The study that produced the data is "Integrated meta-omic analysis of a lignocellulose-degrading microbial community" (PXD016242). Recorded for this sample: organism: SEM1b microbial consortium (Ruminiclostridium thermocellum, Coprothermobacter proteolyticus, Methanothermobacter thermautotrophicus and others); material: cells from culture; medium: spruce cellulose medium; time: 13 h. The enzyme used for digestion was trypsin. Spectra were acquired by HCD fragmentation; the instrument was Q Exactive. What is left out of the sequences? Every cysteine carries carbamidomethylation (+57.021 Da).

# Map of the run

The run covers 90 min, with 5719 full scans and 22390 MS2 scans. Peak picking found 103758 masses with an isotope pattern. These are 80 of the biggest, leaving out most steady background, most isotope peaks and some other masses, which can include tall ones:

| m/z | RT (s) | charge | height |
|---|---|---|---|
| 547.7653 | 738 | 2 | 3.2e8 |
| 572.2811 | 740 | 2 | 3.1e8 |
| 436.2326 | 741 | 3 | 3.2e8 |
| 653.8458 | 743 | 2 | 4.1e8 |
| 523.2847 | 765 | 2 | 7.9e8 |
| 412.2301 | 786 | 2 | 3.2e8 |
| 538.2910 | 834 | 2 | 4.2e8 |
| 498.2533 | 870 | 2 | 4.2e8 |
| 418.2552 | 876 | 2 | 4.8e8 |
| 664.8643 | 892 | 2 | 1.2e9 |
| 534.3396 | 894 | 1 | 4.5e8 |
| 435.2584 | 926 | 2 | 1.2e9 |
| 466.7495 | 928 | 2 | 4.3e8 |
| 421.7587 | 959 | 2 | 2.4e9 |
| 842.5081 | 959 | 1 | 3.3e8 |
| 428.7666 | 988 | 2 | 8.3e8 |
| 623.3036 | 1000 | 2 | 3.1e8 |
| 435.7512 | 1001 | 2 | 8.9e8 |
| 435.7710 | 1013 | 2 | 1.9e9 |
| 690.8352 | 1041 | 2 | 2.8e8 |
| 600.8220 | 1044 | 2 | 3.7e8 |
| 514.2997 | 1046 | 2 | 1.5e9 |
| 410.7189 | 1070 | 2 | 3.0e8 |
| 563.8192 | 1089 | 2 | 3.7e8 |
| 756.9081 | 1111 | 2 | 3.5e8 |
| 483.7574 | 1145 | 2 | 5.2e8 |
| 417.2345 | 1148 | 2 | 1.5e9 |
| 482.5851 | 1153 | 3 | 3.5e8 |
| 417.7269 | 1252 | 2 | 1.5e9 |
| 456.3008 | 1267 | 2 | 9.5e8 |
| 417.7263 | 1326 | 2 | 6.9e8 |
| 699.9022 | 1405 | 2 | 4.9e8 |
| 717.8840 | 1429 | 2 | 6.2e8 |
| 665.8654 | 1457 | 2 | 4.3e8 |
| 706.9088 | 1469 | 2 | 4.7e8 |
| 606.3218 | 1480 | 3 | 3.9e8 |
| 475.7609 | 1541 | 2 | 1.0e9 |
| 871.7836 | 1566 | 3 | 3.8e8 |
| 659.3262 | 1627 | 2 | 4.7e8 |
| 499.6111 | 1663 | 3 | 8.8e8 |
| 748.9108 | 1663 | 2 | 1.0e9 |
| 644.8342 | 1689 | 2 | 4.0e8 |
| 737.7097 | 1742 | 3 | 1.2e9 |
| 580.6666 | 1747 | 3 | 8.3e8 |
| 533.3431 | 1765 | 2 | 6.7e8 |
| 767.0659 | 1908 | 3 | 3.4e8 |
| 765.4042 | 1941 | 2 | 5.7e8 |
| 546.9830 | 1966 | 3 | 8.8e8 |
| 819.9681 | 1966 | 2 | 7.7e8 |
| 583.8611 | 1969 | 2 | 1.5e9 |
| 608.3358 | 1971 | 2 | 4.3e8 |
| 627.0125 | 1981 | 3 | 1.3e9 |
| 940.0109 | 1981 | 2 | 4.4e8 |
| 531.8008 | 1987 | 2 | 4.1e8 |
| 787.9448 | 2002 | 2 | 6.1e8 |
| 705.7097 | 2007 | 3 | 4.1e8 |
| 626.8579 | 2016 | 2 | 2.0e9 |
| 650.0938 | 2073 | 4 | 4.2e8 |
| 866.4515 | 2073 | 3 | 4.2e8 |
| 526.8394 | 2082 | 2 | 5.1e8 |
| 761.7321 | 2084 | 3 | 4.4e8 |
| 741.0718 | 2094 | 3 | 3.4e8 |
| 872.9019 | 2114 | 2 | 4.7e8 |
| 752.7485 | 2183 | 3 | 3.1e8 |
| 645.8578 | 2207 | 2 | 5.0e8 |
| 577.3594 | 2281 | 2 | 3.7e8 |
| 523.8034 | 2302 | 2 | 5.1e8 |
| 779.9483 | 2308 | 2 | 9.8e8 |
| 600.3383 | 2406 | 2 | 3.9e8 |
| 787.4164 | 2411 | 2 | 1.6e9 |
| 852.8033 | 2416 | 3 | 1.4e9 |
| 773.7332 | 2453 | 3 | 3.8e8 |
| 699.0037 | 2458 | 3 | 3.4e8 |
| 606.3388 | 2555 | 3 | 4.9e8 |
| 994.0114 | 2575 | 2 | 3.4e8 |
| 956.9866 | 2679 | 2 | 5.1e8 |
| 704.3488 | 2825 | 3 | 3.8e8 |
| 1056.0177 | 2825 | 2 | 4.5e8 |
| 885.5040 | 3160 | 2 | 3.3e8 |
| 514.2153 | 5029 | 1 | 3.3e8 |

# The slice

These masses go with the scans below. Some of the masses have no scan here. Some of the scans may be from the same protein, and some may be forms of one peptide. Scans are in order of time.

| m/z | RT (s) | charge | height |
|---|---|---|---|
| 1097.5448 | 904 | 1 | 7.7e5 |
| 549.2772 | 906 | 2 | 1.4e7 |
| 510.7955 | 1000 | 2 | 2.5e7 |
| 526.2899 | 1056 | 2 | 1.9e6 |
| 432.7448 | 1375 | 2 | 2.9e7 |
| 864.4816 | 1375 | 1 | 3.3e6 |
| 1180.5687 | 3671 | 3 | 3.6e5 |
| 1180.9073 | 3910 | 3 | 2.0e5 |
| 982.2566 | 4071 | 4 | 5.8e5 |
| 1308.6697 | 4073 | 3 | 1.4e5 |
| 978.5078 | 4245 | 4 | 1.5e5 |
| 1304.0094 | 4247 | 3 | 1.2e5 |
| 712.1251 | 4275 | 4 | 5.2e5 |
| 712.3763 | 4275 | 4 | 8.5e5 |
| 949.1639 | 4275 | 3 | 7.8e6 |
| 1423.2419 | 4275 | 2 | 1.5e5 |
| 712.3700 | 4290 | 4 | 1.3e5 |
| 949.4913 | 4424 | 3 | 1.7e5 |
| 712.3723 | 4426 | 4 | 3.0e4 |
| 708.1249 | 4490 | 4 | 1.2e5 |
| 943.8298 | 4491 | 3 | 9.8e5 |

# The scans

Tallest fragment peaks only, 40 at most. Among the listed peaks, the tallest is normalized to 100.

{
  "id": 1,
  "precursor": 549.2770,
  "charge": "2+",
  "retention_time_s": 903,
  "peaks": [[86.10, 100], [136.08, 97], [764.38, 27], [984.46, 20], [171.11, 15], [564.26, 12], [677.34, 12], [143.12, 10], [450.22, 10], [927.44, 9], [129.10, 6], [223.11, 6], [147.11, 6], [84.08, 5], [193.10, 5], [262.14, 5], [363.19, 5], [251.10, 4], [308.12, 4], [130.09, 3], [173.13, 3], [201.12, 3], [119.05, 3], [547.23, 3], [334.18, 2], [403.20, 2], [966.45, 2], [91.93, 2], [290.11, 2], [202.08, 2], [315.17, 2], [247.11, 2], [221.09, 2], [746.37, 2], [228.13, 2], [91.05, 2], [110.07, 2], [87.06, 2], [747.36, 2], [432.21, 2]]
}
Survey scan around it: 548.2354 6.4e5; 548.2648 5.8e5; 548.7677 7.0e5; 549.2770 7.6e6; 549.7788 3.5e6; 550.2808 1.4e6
Best match: LGYSLNSTDK (prob. 99%)
Protein: Extracellular solute-binding protein family 1 (Cthe_0747, A3DDF3, Acetivibrio thermocellus)
Explained peaks: 84.08 K-NH3 immonium; 86.10 L/I immonium; 87.06 N immonium; 129.10 y1-H2O; 130.09 y1-NH3; 136.08 Y immonium; 143.12 a2; 147.11 y1; 171.11 b2; 173.13 int SL-CO; 193.10 int GY-CO; 201.12 int SL; 202.08 int NS; 221.09 int GY; 223.11 int YS-CO; 228.13 int LN; 251.10 int YS; 262.14 y2; 290.11 int GYS-H2O; 308.12 int GYS; 315.17 int SLN; 334.18 b3; 363.19 y3; 403.20 b4-H2O; 432.21 y4-H2O; 450.22 y4; 547.23 y5-NH3; 564.26 y5; 677.34 y6; 746.37 y7-H2O; 747.36 y7-NH3; 764.38 y7; 927.44 y8; 966.45 y9-H2O; 984.46 y9

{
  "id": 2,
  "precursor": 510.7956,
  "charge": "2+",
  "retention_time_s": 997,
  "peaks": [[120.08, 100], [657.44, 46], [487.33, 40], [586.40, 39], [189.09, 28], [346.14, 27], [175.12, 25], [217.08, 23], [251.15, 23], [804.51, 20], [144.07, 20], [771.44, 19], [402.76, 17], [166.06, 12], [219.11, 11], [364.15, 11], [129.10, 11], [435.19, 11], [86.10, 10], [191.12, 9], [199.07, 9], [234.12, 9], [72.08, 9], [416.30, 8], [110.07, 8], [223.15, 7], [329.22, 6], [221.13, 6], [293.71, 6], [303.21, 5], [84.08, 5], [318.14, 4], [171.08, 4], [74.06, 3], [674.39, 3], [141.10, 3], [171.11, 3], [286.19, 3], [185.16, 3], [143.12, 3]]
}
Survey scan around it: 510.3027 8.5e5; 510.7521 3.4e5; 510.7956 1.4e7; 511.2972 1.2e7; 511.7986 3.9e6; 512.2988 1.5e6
Best match: DTFAVALKR (prob. 99%)
Protein: Extracellular solute-binding protein family 1 (Cthe_0747, A3DDF3, Acetivibrio thermocellus)
Explained peaks: 72.08 V immonium; 74.06 T immonium; 84.08 K-NH3 immonium; 86.10 L/I immonium; 120.08 F immonium; 143.12 int AV-CO; 171.11 int AV; 175.12 y1; 189.09 a2; 191.12 int FA-CO; 199.07 b2-H2O; 217.08 b2; 219.11 int FA; 286.19 y2-NH3; 293.71 y5++; 303.21 y2; 329.22 y6++; 346.14 b3-H2O; 364.15 b3; 402.76 y7++; 416.30 y3; 435.19 b4; 487.33 y4; 586.40 y5; 657.44 y6; 804.51 y7

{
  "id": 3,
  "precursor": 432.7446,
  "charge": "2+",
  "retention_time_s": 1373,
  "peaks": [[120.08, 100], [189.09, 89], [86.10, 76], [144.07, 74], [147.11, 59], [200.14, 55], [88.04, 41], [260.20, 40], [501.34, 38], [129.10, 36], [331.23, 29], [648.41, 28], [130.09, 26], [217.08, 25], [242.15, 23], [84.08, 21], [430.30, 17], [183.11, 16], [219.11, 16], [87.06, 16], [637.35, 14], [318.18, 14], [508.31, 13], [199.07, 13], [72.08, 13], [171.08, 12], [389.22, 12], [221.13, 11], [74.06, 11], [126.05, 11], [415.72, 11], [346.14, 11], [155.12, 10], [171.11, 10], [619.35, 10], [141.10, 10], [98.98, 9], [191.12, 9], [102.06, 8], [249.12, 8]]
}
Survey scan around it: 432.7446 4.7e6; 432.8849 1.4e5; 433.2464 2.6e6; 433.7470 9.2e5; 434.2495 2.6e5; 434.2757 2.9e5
Against scan 2, this peptide measures about 156.10 Da lighter. Shared peaks include that scan's b2. Shifted by that mass: scan 2's y2 to 147.11 (y1 here), y3 to 260.20 (y2 here), y4 to 331.23 (y3 here), y5 to 430.30 (y4 here), y6 to 501.34 (y5 here).
Best match: DTFAVALK (prob. 99%)
Protein: Extracellular solute-binding protein family 1 (Cthe_0747, A3DDF3, Acetivibrio thermocellus)
Explained peaks: 72.08 V immonium; 74.06 T immonium; 84.08 K-NH3 immonium; 86.10 L/I immonium; 88.04 a1; 120.08 F immonium; 129.10 y1-H2O; 130.09 y1-NH3; 147.11 y1; 171.11 int AV; 189.09 a2; 191.12 int FA-CO; 199.07 b2-H2O; 217.08 b2; 219.11 int FA; 221.13 int TF-CO; 242.15 int AVA; 249.12 int TF; 260.20 y2; 318.18 int FAV; 331.23 y3; 346.14 b3-H2O; 389.22 int FAVA; 430.30 y4; 501.34 y5; 648.41 y6

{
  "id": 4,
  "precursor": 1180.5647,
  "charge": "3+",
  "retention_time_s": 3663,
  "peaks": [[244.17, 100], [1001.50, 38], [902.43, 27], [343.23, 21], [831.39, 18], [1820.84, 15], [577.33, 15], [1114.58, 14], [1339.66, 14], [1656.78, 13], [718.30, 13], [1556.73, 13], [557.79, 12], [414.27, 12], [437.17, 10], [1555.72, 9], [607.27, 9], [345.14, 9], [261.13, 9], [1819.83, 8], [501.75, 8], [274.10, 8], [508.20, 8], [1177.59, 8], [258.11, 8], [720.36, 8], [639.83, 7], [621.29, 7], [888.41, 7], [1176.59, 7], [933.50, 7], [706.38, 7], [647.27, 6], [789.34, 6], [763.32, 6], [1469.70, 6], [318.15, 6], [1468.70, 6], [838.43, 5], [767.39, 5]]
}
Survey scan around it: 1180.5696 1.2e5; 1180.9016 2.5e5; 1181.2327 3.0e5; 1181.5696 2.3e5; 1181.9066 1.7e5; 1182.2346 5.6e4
Best match: M(ox)IGEEAALAVIYSGEAVYTSEYNENLEYAVPK (prob. 99%)
Protein: Extracellular solute-binding protein family 1 (Cthe_0747, A3DDF3, Acetivibrio thermocellus)
Explained peaks: 244.17 y2; 258.11 int GEA; 261.13 b2; 274.10 int SGE; 318.15 b3; 343.23 y3; 345.14 int SGEA; 414.27 y4; 437.17 int YSGE; 577.33 y5; 647.27 b6; 706.38 y6; 718.30 b7; 767.39 b8-CH4SO; 831.39 b8; 838.43 b9-CH4SO; 902.43 b9; 933.50 y8; 1001.50 b10; 1114.58 b11; 1176.59 y10; 1177.59 y10 M+1; 1339.66 y11; 1468.70 y12; 1469.70 y12 M+1; 1555.72 y13; 1556.73 y13 M+1; 1656.78 y14; 1819.83 y15; 1820.84 y15 M+1

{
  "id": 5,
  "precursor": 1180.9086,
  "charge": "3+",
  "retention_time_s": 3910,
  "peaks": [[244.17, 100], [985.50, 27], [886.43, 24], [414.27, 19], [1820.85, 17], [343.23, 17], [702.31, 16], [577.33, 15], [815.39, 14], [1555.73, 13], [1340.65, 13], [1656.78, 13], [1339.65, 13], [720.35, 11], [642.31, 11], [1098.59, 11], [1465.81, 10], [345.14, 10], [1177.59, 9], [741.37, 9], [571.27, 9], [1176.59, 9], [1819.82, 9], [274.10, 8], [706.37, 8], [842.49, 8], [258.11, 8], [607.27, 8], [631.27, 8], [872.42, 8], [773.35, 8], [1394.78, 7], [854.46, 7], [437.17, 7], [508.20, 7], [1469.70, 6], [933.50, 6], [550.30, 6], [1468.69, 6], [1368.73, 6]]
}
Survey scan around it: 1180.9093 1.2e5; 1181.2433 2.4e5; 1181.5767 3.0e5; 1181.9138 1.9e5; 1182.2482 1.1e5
Best match: M(ox)IGEEAALAVIYSGEAVYTSEYNENLEYAVPK via the M+1 peak (prob. 90%)
Protein: Extracellular solute-binding protein family 1 (Cthe_0747, A3DDF3, Acetivibrio thermocellus)
Explained peaks: 244.17 y2; 258.11 int GEA; 274.10 int SGE; 343.23 y3; 345.14 int SGEA; 414.27 y4; 437.17 int YSGE; 577.33 y5; 706.37 y6; 933.50 y8; 1176.59 y10; 1177.59 y10 M+1; 1339.65 y11; 1340.65 y11 M+1; 1468.69 y12; 1469.70 y12 M+1; 1555.73 y13; 1656.78 y14; 1819.82 y15

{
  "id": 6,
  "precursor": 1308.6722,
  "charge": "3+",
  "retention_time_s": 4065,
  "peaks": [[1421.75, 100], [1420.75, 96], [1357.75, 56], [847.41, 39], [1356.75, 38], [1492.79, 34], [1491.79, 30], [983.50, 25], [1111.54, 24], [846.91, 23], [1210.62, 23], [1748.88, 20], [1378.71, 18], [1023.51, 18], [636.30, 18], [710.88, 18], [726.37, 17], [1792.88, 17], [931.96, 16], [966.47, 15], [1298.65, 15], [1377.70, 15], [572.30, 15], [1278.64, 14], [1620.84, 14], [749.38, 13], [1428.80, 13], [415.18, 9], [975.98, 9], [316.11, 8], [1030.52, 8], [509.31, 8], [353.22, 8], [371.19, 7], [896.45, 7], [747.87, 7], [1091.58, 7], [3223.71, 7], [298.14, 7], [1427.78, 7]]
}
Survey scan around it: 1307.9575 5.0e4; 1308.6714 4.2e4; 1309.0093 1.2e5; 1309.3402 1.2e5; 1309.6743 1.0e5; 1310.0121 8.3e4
Best match: LGYSLNSTDKAQVDEAVASLIEQAPLVQAYLM(ox)DQVK (prob. 90%)
Protein: Extracellular solute-binding protein family 1 (Cthe_0747, A3DDF3, Acetivibrio thermocellus)
Explained peaks: 316.11 int DEA; 371.19 int IEQ; 415.18 int VDEA; 509.31 int PLVQA; 572.30 y5-CH4SO; 636.30 y5; 710.88 y12++; 749.38 y6; 846.91 b16++; 847.41 b16++ M+1; 896.45 b17++; 931.96 b18++; 966.47 y8-NH3; 983.50 y8; 1023.51 b20-NH3++; 1111.54 y9; 1210.62 y10; 1278.64 b12; 1356.75 y12-CH4SO; 1357.75 y12-CH4SO M+1; 1377.70 b13; 1378.71 y25-H2O++; 1420.75 y12; 1421.75 y12 M+1; 1427.78 y13-CH4SO; 1491.79 y13; 1492.79 y13 M+1; 1748.88 y15

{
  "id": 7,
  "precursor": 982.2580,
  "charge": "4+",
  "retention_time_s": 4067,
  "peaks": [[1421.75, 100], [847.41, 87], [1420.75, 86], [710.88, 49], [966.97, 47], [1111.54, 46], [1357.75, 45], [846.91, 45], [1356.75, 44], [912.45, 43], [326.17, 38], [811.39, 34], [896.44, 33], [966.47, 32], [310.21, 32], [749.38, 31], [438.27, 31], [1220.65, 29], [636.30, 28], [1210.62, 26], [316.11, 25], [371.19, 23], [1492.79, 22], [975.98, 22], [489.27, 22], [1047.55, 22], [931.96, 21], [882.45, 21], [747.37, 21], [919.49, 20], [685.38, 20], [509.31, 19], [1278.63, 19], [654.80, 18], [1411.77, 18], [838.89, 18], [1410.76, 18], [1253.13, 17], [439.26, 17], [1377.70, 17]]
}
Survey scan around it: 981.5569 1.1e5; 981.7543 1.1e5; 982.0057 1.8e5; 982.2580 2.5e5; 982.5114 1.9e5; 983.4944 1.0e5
Best match: LGYSLNSTDKAQVDEAVASLIEQAPLVQAYLM(ox)DQVK via the M+2 peak (prob. 90%)
Protein: Extracellular solute-binding protein family 1 (Cthe_0747, A3DDF3, Acetivibrio thermocellus)
Explained peaks: 310.21 int PLV; 316.11 int DEA; 371.19 int IEQ; 438.27 int PLVQ; 489.27 y4; 509.31 int PLVQA; 636.30 y5; 685.38 y6-CH4SO; 710.88 y12++; 749.38 y6; 811.39 b15++; 846.91 b16++; 847.41 b16++ M+1; 896.44 b17++; 912.45 y7; 919.49 y8-CH4SO; 931.96 b18++; 966.47 y8-NH3; 1111.54 y9; 1210.62 y10; 1278.63 b12; 1356.75 y12-CH4SO; 1357.75 y12-CH4SO M+1; 1377.70 b13; 1420.75 y12; 1421.75 y12 M+1

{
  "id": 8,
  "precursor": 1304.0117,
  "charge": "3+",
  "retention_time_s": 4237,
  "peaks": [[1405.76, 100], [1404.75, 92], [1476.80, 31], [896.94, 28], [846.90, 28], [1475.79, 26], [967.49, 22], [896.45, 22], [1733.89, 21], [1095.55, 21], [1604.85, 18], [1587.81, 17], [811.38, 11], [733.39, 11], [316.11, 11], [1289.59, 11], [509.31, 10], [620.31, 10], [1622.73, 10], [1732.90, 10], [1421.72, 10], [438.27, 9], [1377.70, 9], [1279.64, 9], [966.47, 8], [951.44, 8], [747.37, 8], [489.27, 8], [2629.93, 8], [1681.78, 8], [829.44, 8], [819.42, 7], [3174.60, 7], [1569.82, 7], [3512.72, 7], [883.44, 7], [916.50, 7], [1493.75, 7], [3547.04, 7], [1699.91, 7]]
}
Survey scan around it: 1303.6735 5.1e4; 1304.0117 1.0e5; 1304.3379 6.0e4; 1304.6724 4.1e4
Best match: LGYSLNSTDKAQVDEAVASLIEQAPLVQAYLMDQVK via the M+2 peak (prob. 50%); else LGYSLNSTDKAQVDEAVASLIEQ(deam)APLVQAYLMDQVK via the M+1 peak (prob. 40%)
The extra dalton could be deamidation or an isotope peak.
Protein: Extracellular solute-binding protein family 1 (Cthe_0747, A3DDF3, Acetivibrio thermocellus)
Explained peaks for the first candidate: 316.11 int DEA; 438.27 int PLVQ; 489.27 y4; 509.31 int PLVQA; 620.31 y5; 733.39 y6; 811.38 b15++; 846.90 b16++; 896.45 y7; 951.44 b9; 966.47 b19-H2O++; 967.49 y8; 1095.55 y9; 1377.70 b13; 1404.75 y12; 1405.76 y12 M+1; 1475.79 y13; 1476.80 y13 M+1; 1732.90 y15; 1733.89 y15 M+1

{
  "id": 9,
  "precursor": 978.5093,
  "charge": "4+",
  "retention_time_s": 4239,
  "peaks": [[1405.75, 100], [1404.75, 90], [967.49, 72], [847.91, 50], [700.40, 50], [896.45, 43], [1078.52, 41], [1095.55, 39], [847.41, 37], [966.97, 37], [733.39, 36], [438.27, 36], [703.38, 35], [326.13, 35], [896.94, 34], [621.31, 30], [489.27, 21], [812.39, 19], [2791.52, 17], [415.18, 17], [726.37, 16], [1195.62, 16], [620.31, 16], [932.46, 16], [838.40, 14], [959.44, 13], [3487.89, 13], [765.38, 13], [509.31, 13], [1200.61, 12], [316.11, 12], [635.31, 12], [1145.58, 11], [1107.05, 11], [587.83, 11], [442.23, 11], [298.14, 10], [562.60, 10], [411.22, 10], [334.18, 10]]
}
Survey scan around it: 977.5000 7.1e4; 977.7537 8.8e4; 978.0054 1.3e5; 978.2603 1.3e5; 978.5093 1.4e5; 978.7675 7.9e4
Best match: LGYSLN(deam)STDKAQVDEAVASLIEQAPLVQAYLMDQVK via the M+2 peak (prob. 65%); else LGYSLNSTDKAQ(deam)VDEAVASLIEQAPLVQAYLMDQVK via the M+2 peak (prob. 15%); else LGYSLNSTDKAQVDEAVASLIEQAPLVQAYLMDQVK via the M+3 peak (prob. 10%)
The extra dalton could be deamidation or an isotope peak.
Protein: Extracellular solute-binding protein family 1 (Cthe_0747, A3DDF3, Acetivibrio thermocellus)
Explained peaks for the first candidate: 316.11 int DEA; 334.18 b3; 415.18 int VDEA; 438.27 int PLVQ; 442.23 int IEQA; 489.27 y4; 509.31 int PLVQA; 620.31 y5; 621.31 y5 M+1; 733.39 y6; 838.40 b16-H2O++; 847.41 b16++; 847.91 b16++ M+1; 896.45 y7; 896.94 b17++; 932.46 b18++; 966.97 b19-H2O++; 967.49 y8; 1078.52 y9-NH3; 1095.55 y9; 1404.75 y12; 1405.75 y12 M+1

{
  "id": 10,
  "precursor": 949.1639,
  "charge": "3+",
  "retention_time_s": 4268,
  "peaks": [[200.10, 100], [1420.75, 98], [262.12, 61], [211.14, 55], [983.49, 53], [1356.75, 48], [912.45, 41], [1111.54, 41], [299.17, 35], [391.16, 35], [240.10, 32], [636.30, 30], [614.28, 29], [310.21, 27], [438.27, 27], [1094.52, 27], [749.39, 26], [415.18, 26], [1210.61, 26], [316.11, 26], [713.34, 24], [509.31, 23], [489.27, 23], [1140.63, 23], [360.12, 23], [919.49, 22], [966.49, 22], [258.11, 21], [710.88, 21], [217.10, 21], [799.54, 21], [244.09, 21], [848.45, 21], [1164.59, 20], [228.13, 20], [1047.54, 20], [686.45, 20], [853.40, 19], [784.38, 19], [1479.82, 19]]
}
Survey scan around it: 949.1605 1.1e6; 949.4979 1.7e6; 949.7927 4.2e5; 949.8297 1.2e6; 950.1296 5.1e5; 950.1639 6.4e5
Against scan 6, the neutral mass is about 1078.52 Da lighter. The peaks in common include scan 6's y5, y6, y8, y9, y10, y12 and y12++. Moved by the same mass: that scan's b13 to 299.17 (b3 here).
Best match: AQVDEAVASLIEQAPLVQAYLM(ox)DQVK (prob. 99%)
Protein: Extracellular solute-binding protein family 1 (Cthe_0747, A3DDF3, Acetivibrio thermocellus)
Explained peaks: 200.10 b2; 211.14 int PL; 228.13 int QV; 240.10 int EQ-H2O; 244.09 int DQ; 258.11 int EQ; 299.17 b3; 310.21 int PLV; 316.11 int DEA; 415.18 int VDEA; 438.27 int PLVQ; 489.27 y4; 509.31 int PLVQA; 614.28 b6; 636.30 y5; 710.88 y12++; 749.39 y6; 784.38 b8; 848.45 y7-CH4SO; 853.40 b9-H2O; 912.45 y7; 919.49 y8-CH4SO; 966.49 b10-H2O; 983.49 y8; 1047.54 y9-CH4SO; 1094.52 y9-NH3; 1111.54 y9; 1210.61 y10; 1356.75 y12-CH4SO; 1420.75 y12

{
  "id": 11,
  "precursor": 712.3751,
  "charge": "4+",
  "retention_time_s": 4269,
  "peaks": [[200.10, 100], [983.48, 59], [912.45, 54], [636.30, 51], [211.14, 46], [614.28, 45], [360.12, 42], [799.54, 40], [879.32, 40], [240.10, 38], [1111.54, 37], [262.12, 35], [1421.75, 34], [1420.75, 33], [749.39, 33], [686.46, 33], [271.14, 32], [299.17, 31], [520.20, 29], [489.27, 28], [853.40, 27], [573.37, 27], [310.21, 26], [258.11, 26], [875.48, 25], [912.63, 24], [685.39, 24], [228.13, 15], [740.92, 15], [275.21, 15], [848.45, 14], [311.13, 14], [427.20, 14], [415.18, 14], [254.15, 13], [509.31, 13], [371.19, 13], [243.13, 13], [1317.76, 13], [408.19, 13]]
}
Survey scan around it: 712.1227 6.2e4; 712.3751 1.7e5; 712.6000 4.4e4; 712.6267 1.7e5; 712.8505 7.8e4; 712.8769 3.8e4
Best match: AQVDEAVASLIEQAPLVQAYLM(ox)DQVK via the M+1 peak (prob. 90%)
Protein: Extracellular solute-binding protein family 1 (Cthe_0747, A3DDF3, Acetivibrio thermocellus)
Explained peaks: 200.10 b2; 211.14 int PL; 228.13 int QV; 240.10 int EQ-H2O; 243.13 int IE; 258.11 int EQ; 299.17 b3; 310.21 int PLV; 371.19 int IEQ; 415.18 int VDEA; 489.27 y4; 509.31 int PLVQA; 614.28 b6; 636.30 y5; 685.39 y6-CH4SO; 749.39 y6; 848.45 y7-CH4SO; 853.40 b9-H2O; 912.45 y7; 983.48 y8; 1111.54 y9; 1420.75 y12; 1421.75 y12 M+1

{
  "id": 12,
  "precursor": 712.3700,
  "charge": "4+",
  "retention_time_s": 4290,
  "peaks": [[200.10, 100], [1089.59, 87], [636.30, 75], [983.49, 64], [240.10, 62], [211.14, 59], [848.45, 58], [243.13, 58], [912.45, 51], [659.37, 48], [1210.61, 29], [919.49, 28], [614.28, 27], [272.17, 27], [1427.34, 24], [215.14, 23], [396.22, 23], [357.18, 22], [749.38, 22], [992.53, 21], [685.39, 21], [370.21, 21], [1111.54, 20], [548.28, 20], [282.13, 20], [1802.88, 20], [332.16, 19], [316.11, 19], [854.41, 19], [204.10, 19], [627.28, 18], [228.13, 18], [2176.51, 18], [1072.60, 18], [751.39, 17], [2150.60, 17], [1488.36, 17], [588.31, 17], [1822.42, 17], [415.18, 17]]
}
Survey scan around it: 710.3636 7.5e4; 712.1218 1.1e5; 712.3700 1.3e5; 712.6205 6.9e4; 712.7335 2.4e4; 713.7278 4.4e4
Best match: AQVDEAVASLIEQAPLVQAYLM(ox)DQVK via the M+1 peak (prob. 70%); else AQVDEAVASLIEQ(deam)APLVQAYLM(ox)DQVK (prob. 20%)
The extra dalton could be deamidation or an isotope peak.
Protein: Extracellular solute-binding protein family 1 (Cthe_0747, A3DDF3, Acetivibrio thermocellus)
Explained peaks for the first candidate: 200.10 b2; 316.11 int DEA; 415.18 int VDEA; 614.28 b6; 636.30 y5; 685.39 y6-CH4SO; 749.38 y6; 848.45 y7-CH4SO; 912.45 y7; 919.49 y8-CH4SO; 983.49 y8; 1111.54 y9; 1210.61 y10

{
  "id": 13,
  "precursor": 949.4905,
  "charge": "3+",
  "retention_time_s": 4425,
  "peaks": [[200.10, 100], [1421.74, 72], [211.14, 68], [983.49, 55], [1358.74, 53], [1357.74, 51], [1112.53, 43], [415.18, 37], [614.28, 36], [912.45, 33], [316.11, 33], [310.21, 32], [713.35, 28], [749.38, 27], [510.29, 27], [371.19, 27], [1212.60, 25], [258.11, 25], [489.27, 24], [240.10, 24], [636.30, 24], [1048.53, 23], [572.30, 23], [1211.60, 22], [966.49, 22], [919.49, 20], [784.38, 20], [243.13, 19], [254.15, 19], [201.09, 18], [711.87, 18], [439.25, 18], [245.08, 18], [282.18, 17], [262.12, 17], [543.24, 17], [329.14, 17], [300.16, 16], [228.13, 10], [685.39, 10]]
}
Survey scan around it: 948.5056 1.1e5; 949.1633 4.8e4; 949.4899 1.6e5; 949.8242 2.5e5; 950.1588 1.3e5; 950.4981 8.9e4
Against scan 10, this peptide measures about 0.98 Da heavier. Shared peaks include scan 10's b2, b6, b8, y4, y5, y6, y7 and y8. Shifted by that mass: scan 10's y9 to 1112.53, y10 to 1211.60, y12 to 1421.74.
Best match: AQVDEAVASLIEQAPLVQ(deam)AYLM(ox)DQVK (prob. 99%)
Protein: Extracellular solute-binding protein family 1 (Cthe_0747, A3DDF3, Acetivibrio thermocellus)
Explained peaks: 200.10 b2; 201.09 int EA; 211.14 int PL; 228.13 int QV; 240.10 int EQ-H2O; 243.13 int IE; 245.08 int DE; 258.11 int EQ; 282.18 int APL; 300.16 int EAV; 310.21 int PLV; 316.11 int DEA; 329.14 int EQA; 371.19 int IEQ; 415.18 int VDEA; 439.25 int PLVQ(deam); 489.27 y4; 510.29 int PLVQ(deam)A; 543.24 b5; 572.30 y5-CH4SO; 614.28 b6; 636.30 y5; 685.39 y6-CH4SO; 713.35 b7; 749.38 y6; 784.38 b8; 912.45 y7; 919.49 y8-CH4SO; 966.49 b10-H2O; 983.49 y8; 1048.53 y9-CH4SO; 1112.53 y9; 1211.60 y10; 1212.60 y10 M+1; 1357.74 y12-CH4SO; 1358.74 y12-CH4SO M+1; 1421.74 y12

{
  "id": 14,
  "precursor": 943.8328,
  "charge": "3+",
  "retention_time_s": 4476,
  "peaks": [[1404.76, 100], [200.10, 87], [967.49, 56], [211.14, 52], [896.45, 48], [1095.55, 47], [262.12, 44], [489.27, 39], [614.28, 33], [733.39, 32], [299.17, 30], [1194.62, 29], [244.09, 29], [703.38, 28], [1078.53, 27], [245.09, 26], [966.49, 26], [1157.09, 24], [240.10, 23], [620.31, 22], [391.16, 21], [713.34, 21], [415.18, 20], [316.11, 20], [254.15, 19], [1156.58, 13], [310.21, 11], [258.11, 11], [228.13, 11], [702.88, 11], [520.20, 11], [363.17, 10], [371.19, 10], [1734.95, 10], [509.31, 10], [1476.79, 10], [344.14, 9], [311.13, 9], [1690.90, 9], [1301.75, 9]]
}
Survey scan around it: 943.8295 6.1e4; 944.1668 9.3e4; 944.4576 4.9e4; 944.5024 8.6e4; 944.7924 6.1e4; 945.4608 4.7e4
Relative to scan 10, the neutral mass is about 15.99 Da lighter. Recurring here: scan 10's b2, b3, b6 and y4. Moved by the same mass: that scan's y5 to 620.31, y6 to 733.39, y7 to 896.45, y8 to 967.49, y9 to 1095.55.
Best match: AQVDEAVASLIEQAPLVQAYLMDQVK (prob. 90%)
Protein: Extracellular solute-binding protein family 1 (Cthe_0747, A3DDF3, Acetivibrio thermocellus)
Explained peaks: 200.10 b2; 211.14 int PL; 228.13 int QV; 240.10 int EQ-H2O; 244.09 int DQ; 258.11 int EQ; 299.17 b3; 310.21 int PLV; 316.11 int DEA; 344.14 int VDE; 363.17 int QAY; 371.19 int IEQ; 415.18 int VDEA; 489.27 y4; 509.31 int PLVQA; 614.28 b6; 620.31 y5; 702.88 y12++; 713.34 b7; 733.39 y6; 896.45 y7; 966.49 b10-H2O; 967.49 y8; 1078.53 y9-NH3; 1095.55 y9; 1194.62 y10; 1404.76 y12

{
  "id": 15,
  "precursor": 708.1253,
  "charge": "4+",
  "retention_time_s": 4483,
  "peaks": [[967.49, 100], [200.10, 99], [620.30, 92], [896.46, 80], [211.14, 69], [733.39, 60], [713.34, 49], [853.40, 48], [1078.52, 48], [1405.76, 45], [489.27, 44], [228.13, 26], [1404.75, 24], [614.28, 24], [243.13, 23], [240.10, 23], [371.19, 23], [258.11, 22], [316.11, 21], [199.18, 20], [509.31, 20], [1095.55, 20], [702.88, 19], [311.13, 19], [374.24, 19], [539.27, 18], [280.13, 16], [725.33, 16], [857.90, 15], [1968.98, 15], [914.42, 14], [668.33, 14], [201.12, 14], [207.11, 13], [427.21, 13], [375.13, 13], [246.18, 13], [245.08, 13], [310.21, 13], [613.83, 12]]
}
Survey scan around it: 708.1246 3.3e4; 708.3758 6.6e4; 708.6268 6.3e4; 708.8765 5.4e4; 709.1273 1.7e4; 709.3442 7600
The same neutral mass as scan 14, in a different charge state and at about the same time. Shared peaks include scan 14's y4, y5, y6, y7, y8, y9, y12 and y12++.
Best match: AQVDEAVASLIEQAPLVQAYLMDQVK (prob. 90%)
Protein: Extracellular solute-binding protein family 1 (Cthe_0747, A3DDF3, Acetivibrio thermocellus)
Explained peaks: 200.10 b2; 201.12 int SL; 211.14 int PL; 228.13 int QV; 240.10 int EQ-H2O; 243.13 int IE; 245.08 int DE; 246.18 y2; 258.11 int EQ; 310.21 int PLV; 316.11 int DEA; 371.19 int IEQ; 374.24 y3; 375.13 int MDQ; 489.27 y4; 509.31 int PLVQA; 539.27 y9-H2O++; 614.28 b6; 620.30 y5; 702.88 y12++; 713.34 b7; 733.39 y6; 853.40 b9-H2O; 896.46 y7; 967.49 y8; 1078.52 y9-NH3; 1095.55 y9; 1404.75 y12

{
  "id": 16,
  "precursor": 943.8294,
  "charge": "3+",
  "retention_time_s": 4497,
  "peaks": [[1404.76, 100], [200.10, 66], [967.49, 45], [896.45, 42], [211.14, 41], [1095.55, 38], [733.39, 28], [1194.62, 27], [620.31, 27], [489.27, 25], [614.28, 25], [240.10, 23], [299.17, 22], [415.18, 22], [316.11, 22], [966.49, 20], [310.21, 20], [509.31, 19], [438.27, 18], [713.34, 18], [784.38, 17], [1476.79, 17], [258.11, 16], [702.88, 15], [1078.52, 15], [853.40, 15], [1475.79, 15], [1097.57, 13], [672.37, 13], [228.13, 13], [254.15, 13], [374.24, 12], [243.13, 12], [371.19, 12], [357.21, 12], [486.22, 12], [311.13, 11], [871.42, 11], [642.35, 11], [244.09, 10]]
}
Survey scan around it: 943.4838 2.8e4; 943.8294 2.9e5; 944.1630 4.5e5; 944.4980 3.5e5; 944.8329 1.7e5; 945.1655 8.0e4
The same neutral mass as scan 15, at another charge and at about the same time. Recurring here: that scan's y4, y5, y6, y7, y8, y9, y12 and y12++.
Best match: AQVDEAVASLIEQAPLVQAYLMDQVK (prob. 99%)
Protein: Extracellular solute-binding protein family 1 (Cthe_0747, A3DDF3, Acetivibrio thermocellus)
Explained peaks: 200.10 b2; 211.14 int PL; 228.13 int QV; 240.10 int EQ-H2O; 243.13 int IE; 244.09 int DQ; 258.11 int EQ; 299.17 b3; 310.21 int PLV; 316.11 int DEA; 357.21 y3-NH3; 371.19 int IEQ; 374.24 y3; 415.18 int VDEA; 438.27 int PLVQ; 489.27 y4; 509.31 int PLVQA; 614.28 b6; 620.31 y5; 672.37 int PLVQAY; 702.88 y12++; 733.39 y6; 784.38 b8; 853.40 b9-H2O; 871.42 b9; 896.45 y7; 966.49 b10-H2O; 967.49 y8; 1078.52 y9-NH3; 1095.55 y9; 1194.62 y10; 1404.76 y12; 1475.79 y13; 1476.79 y13 M+1

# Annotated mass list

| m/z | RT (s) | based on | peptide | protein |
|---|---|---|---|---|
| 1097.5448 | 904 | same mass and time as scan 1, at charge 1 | LGYSLNSTDK | Extracellular solute-binding protein family 1 (A3DDF3) |
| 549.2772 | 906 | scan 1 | LGYSLNSTDK | Extracellular solute-binding protein family 1 (A3DDF3) |
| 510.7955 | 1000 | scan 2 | DTFAVALKR | Extracellular solute-binding protein family 1 (A3DDF3) |
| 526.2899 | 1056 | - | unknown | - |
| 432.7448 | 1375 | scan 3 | DTFAVALK | Extracellular solute-binding protein family 1 (A3DDF3) |
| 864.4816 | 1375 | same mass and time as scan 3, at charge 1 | DTFAVALK | Extracellular solute-binding protein family 1 (A3DDF3) |
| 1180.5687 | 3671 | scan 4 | M(ox)IGEEAALAVIYSGEAVYTSEYNENLEYAVPK | Extracellular solute-binding protein family 1 (A3DDF3) |
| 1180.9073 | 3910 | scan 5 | M(ox)IGEEAALAVIYSGEAVYTSEYNENLEYAVPK via the M+1 peak | Extracellular solute-binding protein family 1 (A3DDF3) |
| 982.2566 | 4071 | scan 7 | LGYSLNSTDKAQVDEAVASLIEQAPLVQAYLM(ox)DQVK via the M+2 peak | Extracellular solute-binding protein family 1 (A3DDF3) |
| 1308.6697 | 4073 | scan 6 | LGYSLNSTDKAQVDEAVASLIEQAPLVQAYLM(ox)DQVK | Extracellular solute-binding protein family 1 (A3DDF3) |
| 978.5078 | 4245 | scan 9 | LGYSLN(deam)STDKAQVDEAVASLIEQAPLVQAYLMDQVK via the M+2 peak (uncertain) | Extracellular solute-binding protein family 1 (A3DDF3) |
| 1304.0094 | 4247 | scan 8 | LGYSLNSTDKAQVDEAVASLIEQAPLVQAYLMDQVK via the M+2 peak (uncertain) | Extracellular solute-binding protein family 1 (A3DDF3) |
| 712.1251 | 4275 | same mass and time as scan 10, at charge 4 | AQVDEAVASLIEQAPLVQAYLM(ox)DQVK | Extracellular solute-binding protein family 1 (A3DDF3) |
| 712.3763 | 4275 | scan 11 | AQVDEAVASLIEQAPLVQAYLM(ox)DQVK via the M+1 peak | Extracellular solute-binding protein family 1 (A3DDF3) |
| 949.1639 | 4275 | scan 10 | AQVDEAVASLIEQAPLVQAYLM(ox)DQVK | Extracellular solute-binding protein family 1 (A3DDF3) |
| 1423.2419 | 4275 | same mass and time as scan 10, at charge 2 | AQVDEAVASLIEQAPLVQAYLM(ox)DQVK | Extracellular solute-binding protein family 1 (A3DDF3) |
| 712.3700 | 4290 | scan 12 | AQVDEAVASLIEQAPLVQAYLM(ox)DQVK via the M+1 peak (uncertain) | Extracellular solute-binding protein family 1 (A3DDF3) |
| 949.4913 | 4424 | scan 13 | AQVDEAVASLIEQAPLVQ(deam)AYLM(ox)DQVK | Extracellular solute-binding protein family 1 (A3DDF3) |
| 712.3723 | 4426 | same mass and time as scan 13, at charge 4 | AQVDEAVASLIEQAPLVQ(deam)AYLM(ox)DQVK | Extracellular solute-binding protein family 1 (A3DDF3) |
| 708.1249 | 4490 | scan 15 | AQVDEAVASLIEQAPLVQAYLMDQVK | Extracellular solute-binding protein family 1 (A3DDF3) |
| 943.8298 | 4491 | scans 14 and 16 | AQVDEAVASLIEQAPLVQAYLMDQVK | Extracellular solute-binding protein family 1 (A3DDF3) |

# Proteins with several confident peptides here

- Scans 1, 2, 3, 4, 5, 6, 7, 8, 9, 10, 11, 12, 13, 14, 15 and 16: 6 peptides of Extracellular solute-binding protein family 1 (Cthe_0747, A3DDF3, Acetivibrio thermocellus). These scans cover residues 175-219 and 222-253 of its 354 residues.